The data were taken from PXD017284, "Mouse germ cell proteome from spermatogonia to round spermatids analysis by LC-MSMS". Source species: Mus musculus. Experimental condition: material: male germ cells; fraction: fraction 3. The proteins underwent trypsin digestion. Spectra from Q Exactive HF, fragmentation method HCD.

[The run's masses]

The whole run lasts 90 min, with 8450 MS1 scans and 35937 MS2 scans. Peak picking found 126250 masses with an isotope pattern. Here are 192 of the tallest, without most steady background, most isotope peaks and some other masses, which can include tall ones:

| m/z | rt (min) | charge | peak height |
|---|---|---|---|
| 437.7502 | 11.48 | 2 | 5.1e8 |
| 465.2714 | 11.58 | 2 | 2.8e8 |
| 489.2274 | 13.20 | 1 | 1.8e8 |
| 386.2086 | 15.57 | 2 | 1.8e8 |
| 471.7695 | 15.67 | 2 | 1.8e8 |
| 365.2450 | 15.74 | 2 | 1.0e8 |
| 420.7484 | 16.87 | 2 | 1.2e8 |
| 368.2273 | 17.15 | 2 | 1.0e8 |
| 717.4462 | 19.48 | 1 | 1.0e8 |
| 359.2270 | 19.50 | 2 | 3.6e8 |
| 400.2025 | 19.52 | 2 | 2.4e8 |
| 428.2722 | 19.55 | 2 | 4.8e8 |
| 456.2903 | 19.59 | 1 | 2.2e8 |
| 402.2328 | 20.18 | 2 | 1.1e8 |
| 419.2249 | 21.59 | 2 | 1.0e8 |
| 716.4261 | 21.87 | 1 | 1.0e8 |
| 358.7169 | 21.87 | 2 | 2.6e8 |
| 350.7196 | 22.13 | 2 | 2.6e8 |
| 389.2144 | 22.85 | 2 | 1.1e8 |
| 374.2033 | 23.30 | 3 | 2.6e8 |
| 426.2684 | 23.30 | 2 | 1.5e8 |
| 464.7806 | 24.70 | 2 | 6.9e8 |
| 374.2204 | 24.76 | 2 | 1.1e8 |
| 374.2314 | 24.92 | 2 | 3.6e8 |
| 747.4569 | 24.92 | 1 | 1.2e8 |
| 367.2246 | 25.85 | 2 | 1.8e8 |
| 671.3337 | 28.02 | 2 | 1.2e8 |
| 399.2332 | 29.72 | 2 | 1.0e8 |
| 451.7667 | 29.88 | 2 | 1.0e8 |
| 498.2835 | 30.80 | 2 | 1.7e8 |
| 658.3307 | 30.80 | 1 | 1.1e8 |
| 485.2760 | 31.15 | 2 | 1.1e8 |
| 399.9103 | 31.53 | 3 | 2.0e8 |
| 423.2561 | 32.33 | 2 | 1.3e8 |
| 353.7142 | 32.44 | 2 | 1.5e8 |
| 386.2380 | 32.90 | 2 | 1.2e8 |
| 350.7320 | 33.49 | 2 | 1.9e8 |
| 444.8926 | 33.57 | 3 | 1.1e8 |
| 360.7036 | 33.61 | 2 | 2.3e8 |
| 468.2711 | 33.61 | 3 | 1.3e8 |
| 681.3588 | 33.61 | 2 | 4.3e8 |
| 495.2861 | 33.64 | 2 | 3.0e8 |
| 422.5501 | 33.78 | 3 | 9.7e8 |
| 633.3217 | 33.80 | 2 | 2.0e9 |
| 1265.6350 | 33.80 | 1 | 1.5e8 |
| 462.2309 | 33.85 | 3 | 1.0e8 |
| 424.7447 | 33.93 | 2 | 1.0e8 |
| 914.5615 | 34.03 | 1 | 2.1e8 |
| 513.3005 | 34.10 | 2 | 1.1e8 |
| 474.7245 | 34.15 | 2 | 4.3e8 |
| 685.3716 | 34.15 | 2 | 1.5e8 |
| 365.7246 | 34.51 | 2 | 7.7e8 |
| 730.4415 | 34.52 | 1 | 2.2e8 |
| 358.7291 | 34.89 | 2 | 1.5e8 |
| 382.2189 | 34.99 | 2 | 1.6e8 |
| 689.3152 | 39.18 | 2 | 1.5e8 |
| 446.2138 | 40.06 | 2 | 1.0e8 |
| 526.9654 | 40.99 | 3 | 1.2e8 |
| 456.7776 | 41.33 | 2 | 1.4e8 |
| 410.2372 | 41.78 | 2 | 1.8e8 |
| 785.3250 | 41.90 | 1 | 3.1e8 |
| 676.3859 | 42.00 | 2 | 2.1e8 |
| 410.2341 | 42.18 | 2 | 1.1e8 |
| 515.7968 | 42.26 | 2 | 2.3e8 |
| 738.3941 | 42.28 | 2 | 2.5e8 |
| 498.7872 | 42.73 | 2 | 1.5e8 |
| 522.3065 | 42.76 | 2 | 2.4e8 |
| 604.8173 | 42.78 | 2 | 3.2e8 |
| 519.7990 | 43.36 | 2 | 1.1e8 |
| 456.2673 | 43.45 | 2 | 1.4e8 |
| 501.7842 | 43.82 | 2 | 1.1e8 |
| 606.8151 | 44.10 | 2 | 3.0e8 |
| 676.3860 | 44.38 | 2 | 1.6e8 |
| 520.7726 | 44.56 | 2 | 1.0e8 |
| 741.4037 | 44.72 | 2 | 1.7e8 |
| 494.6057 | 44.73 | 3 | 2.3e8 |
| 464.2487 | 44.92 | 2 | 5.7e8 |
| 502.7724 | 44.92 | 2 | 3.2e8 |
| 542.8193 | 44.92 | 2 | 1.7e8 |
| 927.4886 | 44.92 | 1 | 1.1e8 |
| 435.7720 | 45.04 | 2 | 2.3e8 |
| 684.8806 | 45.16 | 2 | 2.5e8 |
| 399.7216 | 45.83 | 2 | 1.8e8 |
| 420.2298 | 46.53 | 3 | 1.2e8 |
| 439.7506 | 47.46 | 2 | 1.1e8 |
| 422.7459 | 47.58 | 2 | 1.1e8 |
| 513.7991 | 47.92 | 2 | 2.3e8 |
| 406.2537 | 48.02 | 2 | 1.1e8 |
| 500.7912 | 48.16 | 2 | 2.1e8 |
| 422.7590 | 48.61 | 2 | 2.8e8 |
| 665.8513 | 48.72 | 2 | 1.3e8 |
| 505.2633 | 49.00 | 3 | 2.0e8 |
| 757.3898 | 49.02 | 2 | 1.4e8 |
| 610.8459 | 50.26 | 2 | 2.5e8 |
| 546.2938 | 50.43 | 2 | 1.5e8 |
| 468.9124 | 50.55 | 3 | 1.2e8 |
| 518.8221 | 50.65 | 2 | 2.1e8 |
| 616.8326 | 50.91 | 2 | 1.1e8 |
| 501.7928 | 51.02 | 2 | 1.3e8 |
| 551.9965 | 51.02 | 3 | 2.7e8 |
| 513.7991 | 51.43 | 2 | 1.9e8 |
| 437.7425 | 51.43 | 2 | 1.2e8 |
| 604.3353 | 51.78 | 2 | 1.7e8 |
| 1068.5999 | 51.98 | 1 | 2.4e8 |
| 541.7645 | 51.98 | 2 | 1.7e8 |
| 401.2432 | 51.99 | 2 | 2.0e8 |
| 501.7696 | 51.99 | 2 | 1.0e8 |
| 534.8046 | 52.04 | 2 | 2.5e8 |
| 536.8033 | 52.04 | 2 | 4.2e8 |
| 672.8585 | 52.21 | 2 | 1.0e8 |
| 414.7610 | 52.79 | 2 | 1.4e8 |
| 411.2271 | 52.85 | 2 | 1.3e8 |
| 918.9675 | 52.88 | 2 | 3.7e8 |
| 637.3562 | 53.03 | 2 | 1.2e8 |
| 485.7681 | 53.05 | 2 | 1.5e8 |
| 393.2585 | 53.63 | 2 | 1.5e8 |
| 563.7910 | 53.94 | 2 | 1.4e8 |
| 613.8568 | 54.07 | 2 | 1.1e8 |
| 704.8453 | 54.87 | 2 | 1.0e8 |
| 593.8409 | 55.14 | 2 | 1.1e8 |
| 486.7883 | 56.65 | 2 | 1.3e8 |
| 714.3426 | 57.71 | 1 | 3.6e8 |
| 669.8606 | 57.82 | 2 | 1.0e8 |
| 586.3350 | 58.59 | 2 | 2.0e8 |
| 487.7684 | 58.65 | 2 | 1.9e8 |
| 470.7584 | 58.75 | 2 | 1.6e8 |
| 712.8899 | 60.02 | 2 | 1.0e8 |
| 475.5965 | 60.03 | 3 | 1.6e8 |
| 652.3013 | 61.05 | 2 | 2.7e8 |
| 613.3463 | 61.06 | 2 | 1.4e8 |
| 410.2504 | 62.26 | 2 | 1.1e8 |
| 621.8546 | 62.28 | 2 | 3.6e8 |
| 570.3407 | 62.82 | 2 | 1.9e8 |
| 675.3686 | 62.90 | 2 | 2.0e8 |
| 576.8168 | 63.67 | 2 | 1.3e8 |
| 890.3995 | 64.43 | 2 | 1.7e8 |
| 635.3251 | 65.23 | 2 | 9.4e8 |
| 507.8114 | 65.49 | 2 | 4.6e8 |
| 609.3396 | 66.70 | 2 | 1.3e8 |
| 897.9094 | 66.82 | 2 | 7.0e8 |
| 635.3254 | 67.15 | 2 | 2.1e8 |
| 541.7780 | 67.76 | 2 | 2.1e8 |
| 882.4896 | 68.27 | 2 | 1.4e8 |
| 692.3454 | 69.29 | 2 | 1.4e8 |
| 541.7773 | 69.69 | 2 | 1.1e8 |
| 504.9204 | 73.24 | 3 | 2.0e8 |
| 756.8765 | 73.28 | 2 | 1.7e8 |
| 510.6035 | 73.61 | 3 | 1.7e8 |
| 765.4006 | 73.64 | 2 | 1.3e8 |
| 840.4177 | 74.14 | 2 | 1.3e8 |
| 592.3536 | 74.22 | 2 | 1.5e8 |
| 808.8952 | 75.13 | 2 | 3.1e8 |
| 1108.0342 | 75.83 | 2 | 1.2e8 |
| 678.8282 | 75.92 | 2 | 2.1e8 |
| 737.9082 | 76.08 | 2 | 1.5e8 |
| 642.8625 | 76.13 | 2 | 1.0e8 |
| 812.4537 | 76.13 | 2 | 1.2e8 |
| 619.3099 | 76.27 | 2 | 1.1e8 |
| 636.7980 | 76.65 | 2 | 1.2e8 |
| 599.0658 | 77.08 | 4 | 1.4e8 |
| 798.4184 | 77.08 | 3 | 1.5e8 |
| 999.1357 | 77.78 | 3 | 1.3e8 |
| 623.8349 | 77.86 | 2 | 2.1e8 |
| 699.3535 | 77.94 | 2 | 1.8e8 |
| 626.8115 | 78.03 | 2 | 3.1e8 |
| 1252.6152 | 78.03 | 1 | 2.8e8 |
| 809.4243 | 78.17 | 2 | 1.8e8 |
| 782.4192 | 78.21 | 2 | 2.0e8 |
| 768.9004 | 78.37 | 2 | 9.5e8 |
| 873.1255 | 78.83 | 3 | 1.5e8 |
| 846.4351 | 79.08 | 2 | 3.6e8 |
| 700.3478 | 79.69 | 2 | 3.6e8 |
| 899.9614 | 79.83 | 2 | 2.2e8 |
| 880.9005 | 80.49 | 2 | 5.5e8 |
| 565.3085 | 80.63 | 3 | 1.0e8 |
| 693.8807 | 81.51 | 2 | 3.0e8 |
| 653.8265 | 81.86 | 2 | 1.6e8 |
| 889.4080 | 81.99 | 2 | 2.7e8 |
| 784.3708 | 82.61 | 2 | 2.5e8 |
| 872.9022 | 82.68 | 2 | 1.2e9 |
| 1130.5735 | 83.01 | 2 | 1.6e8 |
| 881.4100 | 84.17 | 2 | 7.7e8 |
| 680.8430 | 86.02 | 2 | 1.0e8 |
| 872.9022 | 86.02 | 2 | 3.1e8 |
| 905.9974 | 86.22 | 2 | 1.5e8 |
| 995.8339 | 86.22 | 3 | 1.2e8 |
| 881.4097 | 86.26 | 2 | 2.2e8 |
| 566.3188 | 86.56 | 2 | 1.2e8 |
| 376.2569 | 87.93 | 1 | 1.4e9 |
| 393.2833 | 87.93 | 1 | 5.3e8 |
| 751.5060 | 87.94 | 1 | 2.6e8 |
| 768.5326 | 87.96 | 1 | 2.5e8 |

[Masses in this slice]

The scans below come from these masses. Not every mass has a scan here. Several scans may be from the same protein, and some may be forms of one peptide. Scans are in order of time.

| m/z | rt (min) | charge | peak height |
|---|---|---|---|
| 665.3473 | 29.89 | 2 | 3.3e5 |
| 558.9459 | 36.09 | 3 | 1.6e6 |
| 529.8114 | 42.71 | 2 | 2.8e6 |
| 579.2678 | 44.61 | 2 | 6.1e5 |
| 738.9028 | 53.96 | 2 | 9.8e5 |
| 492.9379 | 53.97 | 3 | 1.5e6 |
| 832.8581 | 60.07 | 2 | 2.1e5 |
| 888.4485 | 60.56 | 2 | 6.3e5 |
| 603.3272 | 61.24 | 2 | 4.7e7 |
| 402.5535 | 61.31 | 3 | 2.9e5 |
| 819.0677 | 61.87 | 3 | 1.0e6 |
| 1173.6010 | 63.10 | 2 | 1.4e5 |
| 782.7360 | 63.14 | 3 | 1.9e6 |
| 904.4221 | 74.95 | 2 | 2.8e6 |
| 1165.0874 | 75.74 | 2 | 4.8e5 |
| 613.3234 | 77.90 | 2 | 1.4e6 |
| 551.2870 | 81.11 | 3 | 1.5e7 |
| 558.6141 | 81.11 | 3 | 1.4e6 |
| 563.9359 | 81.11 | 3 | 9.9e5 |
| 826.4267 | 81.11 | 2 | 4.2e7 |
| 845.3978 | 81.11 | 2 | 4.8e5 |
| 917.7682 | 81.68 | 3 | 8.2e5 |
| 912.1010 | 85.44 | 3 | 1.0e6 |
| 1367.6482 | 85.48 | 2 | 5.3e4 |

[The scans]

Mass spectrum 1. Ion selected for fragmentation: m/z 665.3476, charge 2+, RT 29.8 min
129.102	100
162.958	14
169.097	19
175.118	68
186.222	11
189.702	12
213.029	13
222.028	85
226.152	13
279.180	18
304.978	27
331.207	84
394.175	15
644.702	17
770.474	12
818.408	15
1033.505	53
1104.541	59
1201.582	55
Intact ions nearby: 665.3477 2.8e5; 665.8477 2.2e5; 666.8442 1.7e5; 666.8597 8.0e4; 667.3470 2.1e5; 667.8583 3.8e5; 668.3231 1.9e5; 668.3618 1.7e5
Labelled peaks: {"y1 +R": 175.118, "y3 +GV": 331.207, "y7": 818.408, "y9 +SQ": 1033.505, "y10 +A": 1104.541, "y11 +P": 1201.582, "b2 +KP": 226.152, "b3-H2O": 279.180, "PA internal": 169.097}
Possible identities:
1. KPASQC(+57.02)VLDGVR 0.99

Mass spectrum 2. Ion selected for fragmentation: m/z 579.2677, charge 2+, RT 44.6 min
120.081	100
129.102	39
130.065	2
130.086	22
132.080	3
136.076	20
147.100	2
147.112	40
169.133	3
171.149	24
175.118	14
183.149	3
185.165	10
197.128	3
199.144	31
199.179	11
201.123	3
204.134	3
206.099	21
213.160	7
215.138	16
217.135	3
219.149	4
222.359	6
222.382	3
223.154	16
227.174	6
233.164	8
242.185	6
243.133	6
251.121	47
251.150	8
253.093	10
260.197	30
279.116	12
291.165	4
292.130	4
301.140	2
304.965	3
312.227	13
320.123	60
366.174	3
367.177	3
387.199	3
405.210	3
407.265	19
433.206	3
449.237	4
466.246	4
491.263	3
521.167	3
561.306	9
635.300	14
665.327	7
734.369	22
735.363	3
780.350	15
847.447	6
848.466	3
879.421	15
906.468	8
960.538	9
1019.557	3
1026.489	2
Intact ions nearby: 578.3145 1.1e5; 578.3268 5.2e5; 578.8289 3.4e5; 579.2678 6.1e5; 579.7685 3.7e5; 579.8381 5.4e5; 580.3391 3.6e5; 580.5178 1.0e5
Labelled peaks: {"y1 +K": 147.112, "y2 +L": 260.197, "y4 +C(+57.02)A": 491.263, "y6 +SS": 665.327, "y7 +D": 780.350, "y8 +V": 879.421, "y9 +F": 1026.489, "b2 +MF": 279.116, "y1-H2O": 129.102, "y1-NH3": 130.086, "y2-H2O": 242.185, "a2": 251.121, "immonium F": 120.081}
Possible identities:
1. MFVDSSC(+57.02)ALK 0.99

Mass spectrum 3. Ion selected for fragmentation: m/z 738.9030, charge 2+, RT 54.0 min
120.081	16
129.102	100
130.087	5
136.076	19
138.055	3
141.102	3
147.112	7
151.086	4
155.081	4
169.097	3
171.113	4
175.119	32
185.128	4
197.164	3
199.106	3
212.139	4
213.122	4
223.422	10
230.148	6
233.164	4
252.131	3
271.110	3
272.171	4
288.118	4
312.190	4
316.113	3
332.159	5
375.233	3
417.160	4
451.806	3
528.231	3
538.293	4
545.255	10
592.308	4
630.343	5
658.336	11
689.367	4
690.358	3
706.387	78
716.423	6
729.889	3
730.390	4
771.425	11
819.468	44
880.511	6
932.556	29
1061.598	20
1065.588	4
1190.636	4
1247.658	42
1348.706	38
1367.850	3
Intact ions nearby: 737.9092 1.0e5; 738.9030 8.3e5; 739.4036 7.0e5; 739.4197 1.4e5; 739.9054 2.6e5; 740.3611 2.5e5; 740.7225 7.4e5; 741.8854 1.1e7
Labelled peaks: {"y1 +R": 175.119, "y3 +LS": 375.233, "y4 +Y": 538.293, "y6 +PA": 706.387, "y7 +L": 819.468, "y8 +I": 932.556, "y9 +E": 1061.598, "y10 +E": 1190.636, "y11 +G": 1247.658, "y12 +T": 1348.706, "b2 +KT": 230.148, "b5 +GEE": 545.255, "b6 +I": 658.336, "b7 +L": 771.425, "y5-NH3": 592.308, "y6-NH3": 689.367, "b2-H2O": 212.139, "b2-NH3": 213.122, "b5-NH3": 528.231, "a6": 630.343, "parent-NH3^2": 730.390, "PA-CO internal": 141.102, "PA internal": 169.097, "TGE internal": 288.118, "GEE internal": 316.113, "PAY internal": 332.159, "TGEE internal": 417.160, "immonium Y": 136.076}
Possible identities:
1. KTGEEILPAYLSR 0.99

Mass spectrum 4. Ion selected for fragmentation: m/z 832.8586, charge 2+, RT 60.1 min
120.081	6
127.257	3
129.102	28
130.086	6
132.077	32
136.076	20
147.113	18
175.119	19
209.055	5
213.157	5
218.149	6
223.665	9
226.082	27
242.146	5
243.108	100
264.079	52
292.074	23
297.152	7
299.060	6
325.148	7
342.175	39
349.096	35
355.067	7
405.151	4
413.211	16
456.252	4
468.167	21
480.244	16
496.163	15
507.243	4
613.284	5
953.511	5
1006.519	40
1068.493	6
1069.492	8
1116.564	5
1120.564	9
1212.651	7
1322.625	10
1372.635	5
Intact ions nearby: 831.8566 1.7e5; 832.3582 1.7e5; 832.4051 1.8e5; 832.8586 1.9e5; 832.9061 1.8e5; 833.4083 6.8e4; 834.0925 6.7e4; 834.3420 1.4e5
Labelled peaks: no ion series assigned
Possible identities: unassigned

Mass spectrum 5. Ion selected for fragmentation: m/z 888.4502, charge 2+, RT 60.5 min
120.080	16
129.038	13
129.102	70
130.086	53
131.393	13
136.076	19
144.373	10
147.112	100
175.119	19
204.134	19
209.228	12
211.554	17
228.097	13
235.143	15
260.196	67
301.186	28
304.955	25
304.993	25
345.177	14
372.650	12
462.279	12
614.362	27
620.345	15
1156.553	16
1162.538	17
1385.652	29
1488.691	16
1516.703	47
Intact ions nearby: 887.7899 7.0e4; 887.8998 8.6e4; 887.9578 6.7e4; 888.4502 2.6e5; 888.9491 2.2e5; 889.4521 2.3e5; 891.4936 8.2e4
Labelled peaks: {"y1 +K": 147.112, "y2 +L": 260.196, "y4 +AM": 462.279, "y6 +AS": 620.345, "y12": 1162.538, "b3 +(+43.01)-TSI": 345.177, "b5 +LR": 614.362, "b11": 1156.553, "b14 +ASA": 1385.652, "b15 +M": 1516.703, "y1-H2O": 129.102, "y1-NH3": 130.086}
Possible identities:
1. (+43.01)-TSILRPGGSEDASAMLK 0.40
2. something else 0.60

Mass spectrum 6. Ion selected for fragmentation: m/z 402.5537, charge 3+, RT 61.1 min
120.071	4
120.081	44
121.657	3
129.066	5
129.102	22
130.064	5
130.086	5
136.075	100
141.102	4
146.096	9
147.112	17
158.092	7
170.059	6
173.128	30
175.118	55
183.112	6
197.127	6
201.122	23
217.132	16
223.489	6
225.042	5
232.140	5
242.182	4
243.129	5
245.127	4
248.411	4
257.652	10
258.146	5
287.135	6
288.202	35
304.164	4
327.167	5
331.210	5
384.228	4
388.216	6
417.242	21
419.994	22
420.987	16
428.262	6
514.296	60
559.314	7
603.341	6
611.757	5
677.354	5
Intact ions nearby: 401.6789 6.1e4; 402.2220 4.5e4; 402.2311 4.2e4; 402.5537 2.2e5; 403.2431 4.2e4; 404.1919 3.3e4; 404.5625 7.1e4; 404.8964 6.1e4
Labelled peaks: {"y1 +R": 175.118, "y2 +E": 304.164, "y3 +L": 417.242, "y4 +P": 514.296, "y4^2": 257.652, "y5 +Y": 677.354, "y1-NH3": 158.092, "y2-NH3": 287.135, "SGL internal": 258.146, "immonium Y": 136.075}
Possible identities:
1. ASSGLLYPLER 0.98

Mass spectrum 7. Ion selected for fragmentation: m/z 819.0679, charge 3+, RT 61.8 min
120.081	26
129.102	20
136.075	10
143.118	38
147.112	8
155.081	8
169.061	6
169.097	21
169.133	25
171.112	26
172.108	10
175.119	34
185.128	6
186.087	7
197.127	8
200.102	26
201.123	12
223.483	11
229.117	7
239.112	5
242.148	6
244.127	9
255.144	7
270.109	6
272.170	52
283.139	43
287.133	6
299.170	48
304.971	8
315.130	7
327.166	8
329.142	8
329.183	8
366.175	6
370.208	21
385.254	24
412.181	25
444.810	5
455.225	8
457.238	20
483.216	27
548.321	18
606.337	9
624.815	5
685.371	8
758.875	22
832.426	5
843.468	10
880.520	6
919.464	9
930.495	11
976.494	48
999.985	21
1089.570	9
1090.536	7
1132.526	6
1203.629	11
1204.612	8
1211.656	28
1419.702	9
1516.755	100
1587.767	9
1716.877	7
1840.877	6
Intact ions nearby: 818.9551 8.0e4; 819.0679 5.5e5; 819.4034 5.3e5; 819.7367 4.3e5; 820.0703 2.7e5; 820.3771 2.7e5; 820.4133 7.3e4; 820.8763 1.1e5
Labelled peaks: {"y1 +R": 175.119, "y2 +P": 272.170, "y3 +L": 385.254, "y4 +Y": 548.321, "y5 +H": 685.371, "y7 +SF": 919.464, "y8 +G": 976.494, "y9 +L": 1089.570, "y10 +N": 1203.629, "y12 +SE": 1419.702, "y13 +P": 1516.755, "y13^2": 758.875, "y14 +A": 1587.767, "y18^2": 999.985, "b2 +GL": 171.112, "b3 +Q": 299.170, "b4 +A": 370.208, "b5 +S": 457.238, "y2-NH3": 255.144, "b22-NH3^2": 1132.526, "a2": 143.118, "PG internal": 155.081, "AP internal": 169.097, "QA-CO internal": 172.108, "GQ internal": 186.087, "QA internal": 200.102, "LQ internal": 242.148, "PGQ internal": 283.139, "QAS internal": 287.133, "GQE internal": 315.130, "QEA internal": 329.142, "PGQE internal": 412.181, "PGQEA internal": 483.216, "immonium F": 120.081, "immonium Y": 136.075}
Possible identities:
1. GLQASPGQEAPSENLGSFHYLPR 0.99

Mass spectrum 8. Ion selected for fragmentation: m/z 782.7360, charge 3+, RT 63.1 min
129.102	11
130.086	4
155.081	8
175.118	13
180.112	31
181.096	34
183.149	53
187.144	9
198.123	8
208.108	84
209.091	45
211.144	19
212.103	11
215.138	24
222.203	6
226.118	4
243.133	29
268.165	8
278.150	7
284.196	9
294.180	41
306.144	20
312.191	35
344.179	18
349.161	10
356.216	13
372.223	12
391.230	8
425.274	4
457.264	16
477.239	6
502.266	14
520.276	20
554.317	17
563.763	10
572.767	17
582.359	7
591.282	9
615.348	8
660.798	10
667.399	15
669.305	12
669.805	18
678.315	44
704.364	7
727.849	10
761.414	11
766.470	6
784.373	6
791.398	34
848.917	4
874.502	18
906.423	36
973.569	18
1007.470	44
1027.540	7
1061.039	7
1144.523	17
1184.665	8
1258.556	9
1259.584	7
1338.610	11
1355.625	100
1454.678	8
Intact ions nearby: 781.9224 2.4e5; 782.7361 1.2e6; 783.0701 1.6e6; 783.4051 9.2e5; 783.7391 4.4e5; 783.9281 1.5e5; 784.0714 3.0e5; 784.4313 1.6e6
Labelled peaks: {"y1 +R": 175.118, "y4 +SSQ": 477.239, "y5 +N": 591.282, "y6 +L": 704.364, "y7 +S": 791.398, "y8 +D": 906.423, "y9 +T": 1007.470, "y10 +H": 1144.523, "y10^2": 572.767, "y12 +PN": 1355.625, "y12^2": 678.315, "y13^2 +V": 727.849, "y15^2 +EL": 848.917, "y19^2": 1061.039, "b2 +QP": 226.118, "y10-H2O^2": 563.763, "y12-H2O^2": 669.305, "y12-NH3^2": 669.805, "b2-H2O": 208.108, "b2-NH3": 209.091, "b3-NH3": 306.144, "b5-NH3": 520.276, "b7-H2O": 761.414, "b8-H2O": 874.502, "b9-H2O": 973.569, "b11-H2O": 1184.665, "a2": 198.123, "PL-CO internal": 183.149, "LT-CO internal": 187.144, "PL internal": 211.144, "PN internal": 212.103, "LT internal": 215.138, "LE internal": 243.133, "PLT-H2O internal": 294.180, "PLT internal": 312.191, "TLE internal": 344.179, "PNH internal": 349.161, "LEL internal": 356.216, "PLTL internal": 425.274, "LTLE internal": 457.264, "PLTLE internal": 554.317, "PLTLEL internal": 667.399}
Possible identities:
1. QPPLTLELVPNHTDSLNSSQR 0.99

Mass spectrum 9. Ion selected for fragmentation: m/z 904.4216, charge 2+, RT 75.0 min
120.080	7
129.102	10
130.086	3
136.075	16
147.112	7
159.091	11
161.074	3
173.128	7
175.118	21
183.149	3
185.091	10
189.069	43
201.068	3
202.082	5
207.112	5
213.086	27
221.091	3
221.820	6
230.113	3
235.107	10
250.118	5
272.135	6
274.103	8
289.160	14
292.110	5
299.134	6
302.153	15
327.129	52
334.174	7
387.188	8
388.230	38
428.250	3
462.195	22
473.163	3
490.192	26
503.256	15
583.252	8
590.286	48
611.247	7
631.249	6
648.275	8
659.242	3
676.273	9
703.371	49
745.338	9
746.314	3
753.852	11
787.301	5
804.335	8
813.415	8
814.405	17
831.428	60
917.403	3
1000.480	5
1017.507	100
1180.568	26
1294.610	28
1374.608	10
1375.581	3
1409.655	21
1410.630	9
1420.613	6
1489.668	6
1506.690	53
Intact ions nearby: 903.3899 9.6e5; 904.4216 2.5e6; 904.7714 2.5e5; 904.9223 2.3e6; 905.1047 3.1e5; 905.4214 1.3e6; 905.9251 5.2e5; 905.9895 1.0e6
Labelled peaks: {"y1 +R": 175.118, "y2 +N": 289.160, "y3 +V": 388.230, "y4 +D": 503.256, "y5 +S": 590.286, "y6 +L": 703.371, "y7 +Q": 831.428, "y8 +W": 1017.507, "y9 +Y": 1180.568, "y10 +N": 1294.610, "y12 +PD": 1506.690, "y12^2": 753.852, "b2 +MG": 189.069, "b3 +L": 302.153, "b12": 1420.613, "y2-NH3": 272.135, "y7-H2O": 813.415, "y7-NH3": 814.405, "y8-NH3": 1000.480, "y12-NH3": 1489.668, "y12-NH3^2": 745.338, "b6-NH3": 611.247, "a2": 161.074, "PD-CO internal": 185.091, "PD internal": 213.086, "PDN internal": 327.129, "PDNY internal": 490.192, "PDNYW internal": 676.273, "immonium Y": 136.075, "immonium W": 159.091}
Possible identities:
1. MGLPDNYWQLSDVNR 0.99

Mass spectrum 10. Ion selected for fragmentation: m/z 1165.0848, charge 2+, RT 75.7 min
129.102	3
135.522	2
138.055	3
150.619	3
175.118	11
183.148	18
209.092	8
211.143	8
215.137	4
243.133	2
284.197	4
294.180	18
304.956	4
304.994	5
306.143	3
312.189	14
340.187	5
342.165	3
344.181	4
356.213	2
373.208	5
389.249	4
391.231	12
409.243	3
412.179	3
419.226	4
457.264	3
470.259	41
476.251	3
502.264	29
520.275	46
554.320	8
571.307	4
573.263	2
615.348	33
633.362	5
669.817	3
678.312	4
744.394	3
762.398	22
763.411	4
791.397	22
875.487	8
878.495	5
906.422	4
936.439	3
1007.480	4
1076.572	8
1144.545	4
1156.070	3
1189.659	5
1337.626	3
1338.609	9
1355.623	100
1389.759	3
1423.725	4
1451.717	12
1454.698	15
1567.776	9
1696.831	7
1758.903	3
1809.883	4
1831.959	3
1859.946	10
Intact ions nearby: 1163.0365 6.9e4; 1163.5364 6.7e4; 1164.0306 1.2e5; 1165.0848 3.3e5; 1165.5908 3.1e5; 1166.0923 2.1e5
Against scan 8, this peptide measures about 17.03 Da lighter. Recurring here: scan 8's y1, y7, y8, y9, y10, y12 and y12^2. Moved by the same mass: scan 8's b2 to 209.092.
Labelled peaks: {"y1 +R": 175.118, "y7": 791.397, "y8 +D": 906.422, "y9 +T": 1007.480, "y10 +H": 1144.545, "y12 +PN": 1355.623, "y12^2": 678.312, "y13 +V": 1454.698, "y14 +L": 1567.776, "y15 +E": 1696.831, "y16 +L": 1809.883, "b2 +(-17.03)-QP": 209.092, "b3 +P": 306.143, "b4 +L": 419.226, "b5 +T": 520.275, "b6 +L": 633.362, "b7 +E": 762.398, "b8 +L": 875.487, "y5-H2O": 573.263, "y12-H2O": 1337.626, "y12-NH3": 1338.609, "y12-NH3^2": 669.817, "b5-H2O": 502.264, "b6-H2O": 615.348, "b7-H2O": 744.394, "a4": 391.231, "parent-H2O^2": 1156.070, "PL-CO internal": 183.148, "PL internal": 211.143, "LT internal": 215.137, "LE internal": 243.133, "PLT-H2O internal": 294.180, "PLT internal": 312.189, "TLE internal": 344.181, "PPLT internal": 409.243, "LTLE internal": 457.264, "PLTLE internal": 554.320}
Possible identities:
1. (-17.03)-QPPLTLELVPNHTDSLNSSQR 0.99

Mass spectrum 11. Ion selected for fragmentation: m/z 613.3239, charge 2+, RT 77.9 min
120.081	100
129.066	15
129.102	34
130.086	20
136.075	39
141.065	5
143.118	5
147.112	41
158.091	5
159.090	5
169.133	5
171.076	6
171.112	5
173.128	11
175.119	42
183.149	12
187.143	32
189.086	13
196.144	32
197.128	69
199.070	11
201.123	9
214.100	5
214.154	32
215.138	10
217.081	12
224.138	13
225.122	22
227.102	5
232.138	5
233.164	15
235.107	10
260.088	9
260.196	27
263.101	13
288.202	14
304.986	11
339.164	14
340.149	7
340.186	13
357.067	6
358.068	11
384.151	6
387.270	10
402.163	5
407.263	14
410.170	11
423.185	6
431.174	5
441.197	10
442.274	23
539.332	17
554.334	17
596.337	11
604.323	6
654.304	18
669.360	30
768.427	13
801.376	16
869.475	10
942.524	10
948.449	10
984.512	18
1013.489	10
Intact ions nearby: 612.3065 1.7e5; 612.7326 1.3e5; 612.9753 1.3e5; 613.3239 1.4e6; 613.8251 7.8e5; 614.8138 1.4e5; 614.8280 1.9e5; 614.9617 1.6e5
Labelled peaks: {"y1 +K": 147.112, "y2 +L": 260.196, "y3 +F": 407.263, "y4 +F": 554.334, "y5 +D": 669.360, "y6 +V": 768.427, "y7 +T": 869.475, "y8 +D": 984.512, "y1-H2O": 129.102, "y1-NH3": 130.086, "b2-H2O": 224.138, "b2-NH3": 225.122, "b3-H2O": 339.164, "b3-NH3": 340.149, "b4-NH3": 441.197, "b6-H2O": 654.304, "b7-H2O": 801.376, "b8-H2O": 948.449, "a2": 214.154, "parent-H2O^2": 604.323, "TV-CO internal": 173.128, "DT-CO internal": 189.086, "DT-H2O internal": 199.070, "TV internal": 201.123, "DT internal": 217.081, "DF-CO internal": 235.107, "DF internal": 263.101, "DFF internal": 410.170, "DTVD internal": 431.174, "immonium F": 120.081}
Possible identities:
1. QLDTVDFFLK 0.99

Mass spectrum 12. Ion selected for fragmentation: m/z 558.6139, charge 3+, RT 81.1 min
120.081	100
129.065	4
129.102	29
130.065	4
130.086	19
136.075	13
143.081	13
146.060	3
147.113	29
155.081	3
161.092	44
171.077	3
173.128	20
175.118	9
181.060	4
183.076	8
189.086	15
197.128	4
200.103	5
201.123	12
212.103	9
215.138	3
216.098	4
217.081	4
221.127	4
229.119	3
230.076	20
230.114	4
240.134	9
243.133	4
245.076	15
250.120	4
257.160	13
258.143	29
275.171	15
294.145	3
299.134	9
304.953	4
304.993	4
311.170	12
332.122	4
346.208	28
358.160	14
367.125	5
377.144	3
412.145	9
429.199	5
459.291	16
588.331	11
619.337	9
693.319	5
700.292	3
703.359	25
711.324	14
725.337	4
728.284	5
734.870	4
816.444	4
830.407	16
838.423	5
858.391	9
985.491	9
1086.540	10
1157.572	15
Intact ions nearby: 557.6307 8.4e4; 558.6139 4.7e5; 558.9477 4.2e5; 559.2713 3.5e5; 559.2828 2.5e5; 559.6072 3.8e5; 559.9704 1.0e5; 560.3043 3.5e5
Labelled peaks: {"y1 +K": 147.113, "y2 +Q": 275.171, "y3 +A": 346.208, "y4 +L": 459.291, "y5 +E": 588.331, "y6 +D(+21.98)": 725.337, "y7 +L": 838.423, "y8 +F": 985.491, "y9 +T": 1086.540, "y10 +A": 1157.572, "b2 +TS": 189.086, "y1-H2O": 129.102, "y1-NH3": 130.086, "y2-H2O": 257.160, "y2-NH3": 258.143, "y13-NH3^2": 734.870, "b2-H2O": 171.077, "b3-H2O": 299.134, "a2": 161.092, "TV-CO internal": 173.128, "AQ internal": 200.103, "TV internal": 201.123, "QT-H2O internal": 212.103, "EL-CO internal": 215.138, "SQ internal": 216.098, "QT internal": 230.114, "EL internal": 243.133, "immonium F": 120.081}
Possible identities:
1. TSQTVATFLDELAQK plus a sodium ion in place of a proton (+21.982 Da), site not determined 0.90

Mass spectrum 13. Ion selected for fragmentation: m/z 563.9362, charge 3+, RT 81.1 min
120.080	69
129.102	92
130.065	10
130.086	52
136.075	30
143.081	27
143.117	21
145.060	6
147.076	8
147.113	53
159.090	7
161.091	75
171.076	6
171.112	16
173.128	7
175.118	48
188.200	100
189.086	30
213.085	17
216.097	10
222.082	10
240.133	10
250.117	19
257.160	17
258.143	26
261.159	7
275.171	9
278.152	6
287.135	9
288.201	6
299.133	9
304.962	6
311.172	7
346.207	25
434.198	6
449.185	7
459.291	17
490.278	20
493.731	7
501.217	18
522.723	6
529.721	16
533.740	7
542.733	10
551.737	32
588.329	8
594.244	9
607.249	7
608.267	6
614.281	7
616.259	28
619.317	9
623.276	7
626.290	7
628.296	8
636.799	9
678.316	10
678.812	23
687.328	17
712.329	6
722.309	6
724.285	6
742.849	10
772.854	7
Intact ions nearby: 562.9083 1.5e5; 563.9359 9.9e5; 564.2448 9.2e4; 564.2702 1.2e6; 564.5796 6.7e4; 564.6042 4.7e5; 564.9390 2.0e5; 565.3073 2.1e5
Compared with scan 12, the neutral mass is about 15.97 Da heavier. Shared peaks include scan 12's b2, y1, y2, y3, y4 and y5.
Labelled peaks: {"y1 +K": 147.113, "y2 +Q": 275.171, "y3 +A": 346.207, "y4 +L": 459.291, "y5 +E": 588.329, "y11^2": 636.799, "y12^2 +T": 687.328, "b2 +TS": 189.086, "y1-H2O": 129.102, "y1-NH3": 130.086, "y2-H2O": 257.160, "y2-NH3": 258.143, "y6-NH3": 724.285, "y11-NH3^2": 628.296, "y12-H2O^2": 678.316, "y12-NH3^2": 678.812, "y13-NH3^2": 742.849, "b2-H2O": 171.076, "b3-H2O": 299.133, "a2": 161.091, "immonium F": 120.080}
Possible identities:
1. TSQTVATFLDELAQK + a calcium ion in place of two protons (+37.947 Da) (site open) 0.90

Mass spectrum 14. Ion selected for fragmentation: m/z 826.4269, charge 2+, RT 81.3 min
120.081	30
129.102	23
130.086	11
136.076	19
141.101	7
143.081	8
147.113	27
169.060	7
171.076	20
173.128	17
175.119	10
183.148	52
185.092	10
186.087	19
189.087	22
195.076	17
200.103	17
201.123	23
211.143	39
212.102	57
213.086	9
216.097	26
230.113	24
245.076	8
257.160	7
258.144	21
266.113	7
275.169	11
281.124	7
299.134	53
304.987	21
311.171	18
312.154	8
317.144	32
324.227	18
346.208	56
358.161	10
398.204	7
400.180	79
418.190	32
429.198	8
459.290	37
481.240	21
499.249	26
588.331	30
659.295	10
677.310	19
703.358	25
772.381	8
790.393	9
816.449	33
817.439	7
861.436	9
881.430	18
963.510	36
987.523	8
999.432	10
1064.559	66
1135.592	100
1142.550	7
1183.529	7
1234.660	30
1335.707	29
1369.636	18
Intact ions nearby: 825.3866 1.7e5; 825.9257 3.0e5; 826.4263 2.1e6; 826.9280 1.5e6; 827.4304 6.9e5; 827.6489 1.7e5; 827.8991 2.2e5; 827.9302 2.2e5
Against scan 12, the neutral mass is about 21.98 Da lighter. The peaks in common include that scan's b2, y1, y2, y3, y4 and y5. Shifted by that mass: that scan's y6 to 703.358, y7 to 816.449, y8 to 963.510, y9 to 1064.559, y10 to 1135.592.
Labelled peaks: {"y1 +K": 147.113, "y2 +Q": 275.169, "y3 +A": 346.208, "y4 +L": 459.290, "y5 +E": 588.331, "y6 +D": 703.358, "y7 +L": 816.449, "y8 +F": 963.510, "y9 +T": 1064.559, "y10 +A": 1135.592, "y11 +V": 1234.660, "y12 +T": 1335.707, "b2 +TS": 189.087, "b3 +Q": 317.144, "b4 +T": 418.190, "y1-H2O": 129.102, "y1-NH3": 130.086, "y2-H2O": 257.160, "y2-NH3": 258.144, "b2-H2O": 171.076, "b3-H2O": 299.134, "b4-H2O": 400.180, "b5-H2O": 499.249, "TV-CO internal": 173.128, "AQ internal": 200.103, "TV internal": 201.123, "QT-H2O internal": 212.102, "SQ internal": 216.097, "QT internal": 230.113, "DE internal": 245.076, "LDE internal": 358.161, "DELA internal": 429.198, "immonium F": 120.081}
Possible identities:
1. TSQTVATFLDELAQK 0.99

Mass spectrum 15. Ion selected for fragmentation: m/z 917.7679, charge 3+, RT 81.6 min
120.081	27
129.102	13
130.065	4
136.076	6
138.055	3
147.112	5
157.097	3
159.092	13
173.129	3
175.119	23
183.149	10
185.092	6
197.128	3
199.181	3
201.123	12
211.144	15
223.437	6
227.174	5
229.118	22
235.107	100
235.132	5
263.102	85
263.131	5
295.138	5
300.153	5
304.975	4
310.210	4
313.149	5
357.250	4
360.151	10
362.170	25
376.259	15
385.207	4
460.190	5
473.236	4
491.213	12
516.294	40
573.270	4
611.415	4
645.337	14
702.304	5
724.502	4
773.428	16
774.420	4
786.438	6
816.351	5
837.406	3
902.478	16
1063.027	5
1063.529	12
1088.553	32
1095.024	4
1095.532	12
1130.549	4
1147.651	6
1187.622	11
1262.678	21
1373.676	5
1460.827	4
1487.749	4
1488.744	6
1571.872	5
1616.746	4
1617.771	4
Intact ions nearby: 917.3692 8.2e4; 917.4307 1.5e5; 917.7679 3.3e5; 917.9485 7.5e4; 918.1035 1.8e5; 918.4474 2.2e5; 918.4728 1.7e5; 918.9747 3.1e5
Labelled peaks: {"y1 +R": 175.119, "y4 +PLM": 516.294, "y5 +E": 645.337, "y6 +K": 773.428, "y7 +E": 902.478, "y8 +W": 1088.553, "y9 +V": 1187.622, "y11 +NW": 1487.749, "y17^2": 1095.024, "y18^2 +A": 1130.549, "b2 +DF": 263.102, "b3 +V": 362.170, "b4 +E": 491.213, "y17-CH4SO^2": 1063.027, "a2": 235.107, "PS-CO internal": 157.097, "PL-CO internal": 183.149, "PS internal": 185.092, "VE-CO internal": 201.123, "PL internal": 211.144, "VE internal": 229.118, "PSQ-H2O internal": 295.138, "VEA internal": 300.153, "PSQ internal": 313.149, "PSQM(+15.99)L internal": 573.270, "immonium F": 120.081, "immonium W": 159.092, "y17-CH4SO^2 iso1": 1063.529, "y17^2 iso1": 1095.532, "y11 iso1": 1488.744}
Possible identities:
1. DFVEAPSQM(+15.99)LENWVWEKEPLMR via the M+1 peak 0.98

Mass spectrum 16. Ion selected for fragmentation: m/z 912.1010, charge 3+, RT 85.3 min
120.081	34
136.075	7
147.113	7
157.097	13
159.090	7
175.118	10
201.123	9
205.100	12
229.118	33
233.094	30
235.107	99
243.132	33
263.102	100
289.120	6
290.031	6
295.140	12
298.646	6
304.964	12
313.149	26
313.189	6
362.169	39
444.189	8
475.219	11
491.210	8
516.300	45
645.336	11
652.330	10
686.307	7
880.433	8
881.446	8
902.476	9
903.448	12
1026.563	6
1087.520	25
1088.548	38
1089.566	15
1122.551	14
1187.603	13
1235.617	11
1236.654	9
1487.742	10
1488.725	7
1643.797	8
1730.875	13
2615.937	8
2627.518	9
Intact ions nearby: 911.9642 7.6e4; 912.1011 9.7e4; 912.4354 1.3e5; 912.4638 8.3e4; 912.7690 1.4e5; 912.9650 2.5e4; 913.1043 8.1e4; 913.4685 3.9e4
Labelled peaks: {"y1 +R": 175.118, "y4 +PLM": 516.300, "y5 +E": 645.336, "y7 +EK": 902.476, "y8 +W": 1088.548, "y9 +V": 1187.603, "y11 +NW": 1487.742, "y18^2": 1122.551, "b2 +DF": 263.102, "b3 +V": 362.169, "b4 +E": 491.210, "a2": 235.107, "VE-CO internal": 201.123, "VE internal": 229.118, "LE internal": 243.132, "PSQ-H2O internal": 295.140, "PSQ internal": 313.149, "PSQM internal": 444.189, "immonium F": 120.081, "immonium W": 159.090}
Possible identities:
1. DFVEAPSQMLENWVWEKEPLMR 0.90
Apparently also in the isolation window: TMLELLNQLDGFEATK, 2+, precursor 911.96. Ions: y1 147.113, b2 233.094, b4 475.219, y6 652.330, y8 880.433, y11 1235.617

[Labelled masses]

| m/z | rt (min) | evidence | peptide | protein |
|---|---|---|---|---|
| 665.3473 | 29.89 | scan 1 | KPASQC(+57.02)VLDGVR | Chuk |
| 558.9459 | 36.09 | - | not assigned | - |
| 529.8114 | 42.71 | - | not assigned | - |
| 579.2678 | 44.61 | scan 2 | MFVDSSC(+57.02)ALK | Erlin1 |
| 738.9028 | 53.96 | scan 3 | KTGEEILPAYLSR | a variant or close relative of Ralgapb |
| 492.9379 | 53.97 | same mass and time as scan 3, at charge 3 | KTGEEILPAYLSR | a variant or close relative of Ralgapb |
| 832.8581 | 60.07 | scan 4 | not assigned | - |
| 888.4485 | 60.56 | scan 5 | (+43.01)-TSILRPGGSEDASAMLK (only a guess) | Thop1, if the peptide is right |
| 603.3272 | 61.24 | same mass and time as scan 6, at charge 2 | ASSGLLYPLER | Ssrp1 |
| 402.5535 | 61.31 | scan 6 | ASSGLLYPLER | Ssrp1 |
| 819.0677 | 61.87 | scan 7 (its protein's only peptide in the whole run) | GLQASPGQEAPSENLGSFHYLPR | Ercc6l (rests on one peptide) |
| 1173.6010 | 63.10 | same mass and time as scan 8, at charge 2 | QPPLTLELVPNHTDSLNSSQR | Ralgapb |
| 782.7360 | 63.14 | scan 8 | QPPLTLELVPNHTDSLNSSQR | Ralgapb |
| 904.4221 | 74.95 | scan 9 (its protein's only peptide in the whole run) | MGLPDNYWQLSDVNR | Mtmr7 (rests on one peptide) |
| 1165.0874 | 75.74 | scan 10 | (-17.03)-QPPLTLELVPNHTDSLNSSQR | Ralgapb |
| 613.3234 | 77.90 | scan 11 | QLDTVDFFLK | Spg11 |
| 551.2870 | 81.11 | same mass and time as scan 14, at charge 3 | TSQTVATFLDELAQK | Thop1 |
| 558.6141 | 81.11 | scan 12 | TSQTVATFLDELAQK and a sodium ion in place of a proton (+21.982 Da), position not fixed by the fragments | Thop1 |
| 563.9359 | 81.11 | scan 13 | TSQTVATFLDELAQK with a calcium ion in place of two protons (+37.947 Da); the site is not settled | Thop1 |
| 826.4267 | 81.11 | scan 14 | TSQTVATFLDELAQK | Thop1 |
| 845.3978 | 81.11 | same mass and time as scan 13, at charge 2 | TSQTVATFLDELAQK with a calcium ion in place of two protons (+37.947 Da); the site is not settled | Thop1 |
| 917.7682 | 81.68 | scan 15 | DFVEAPSQM(+15.99)LENWVWEKEPLMR via the M+1 peak | Thop1 |
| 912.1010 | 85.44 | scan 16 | DFVEAPSQMLENWVWEKEPLMR | Thop1 |
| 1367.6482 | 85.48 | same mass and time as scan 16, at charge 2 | DFVEAPSQMLENWVWEKEPLMR | Thop1 |

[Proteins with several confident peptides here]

- Scans 3, 8 and 10: 2 peptides of Ral GTPase-activating protein subunit beta (Ralgapb, Q8BQZ4) or of its close relatives.
- Scans 12, 13, 14, 15 and 16: 2 peptides of Thimet oligopeptidase (Thop1, Q8C1A5). These scans cover residues 287-301 and 499-520 of its 687 residues. Scan 5 may belong here too.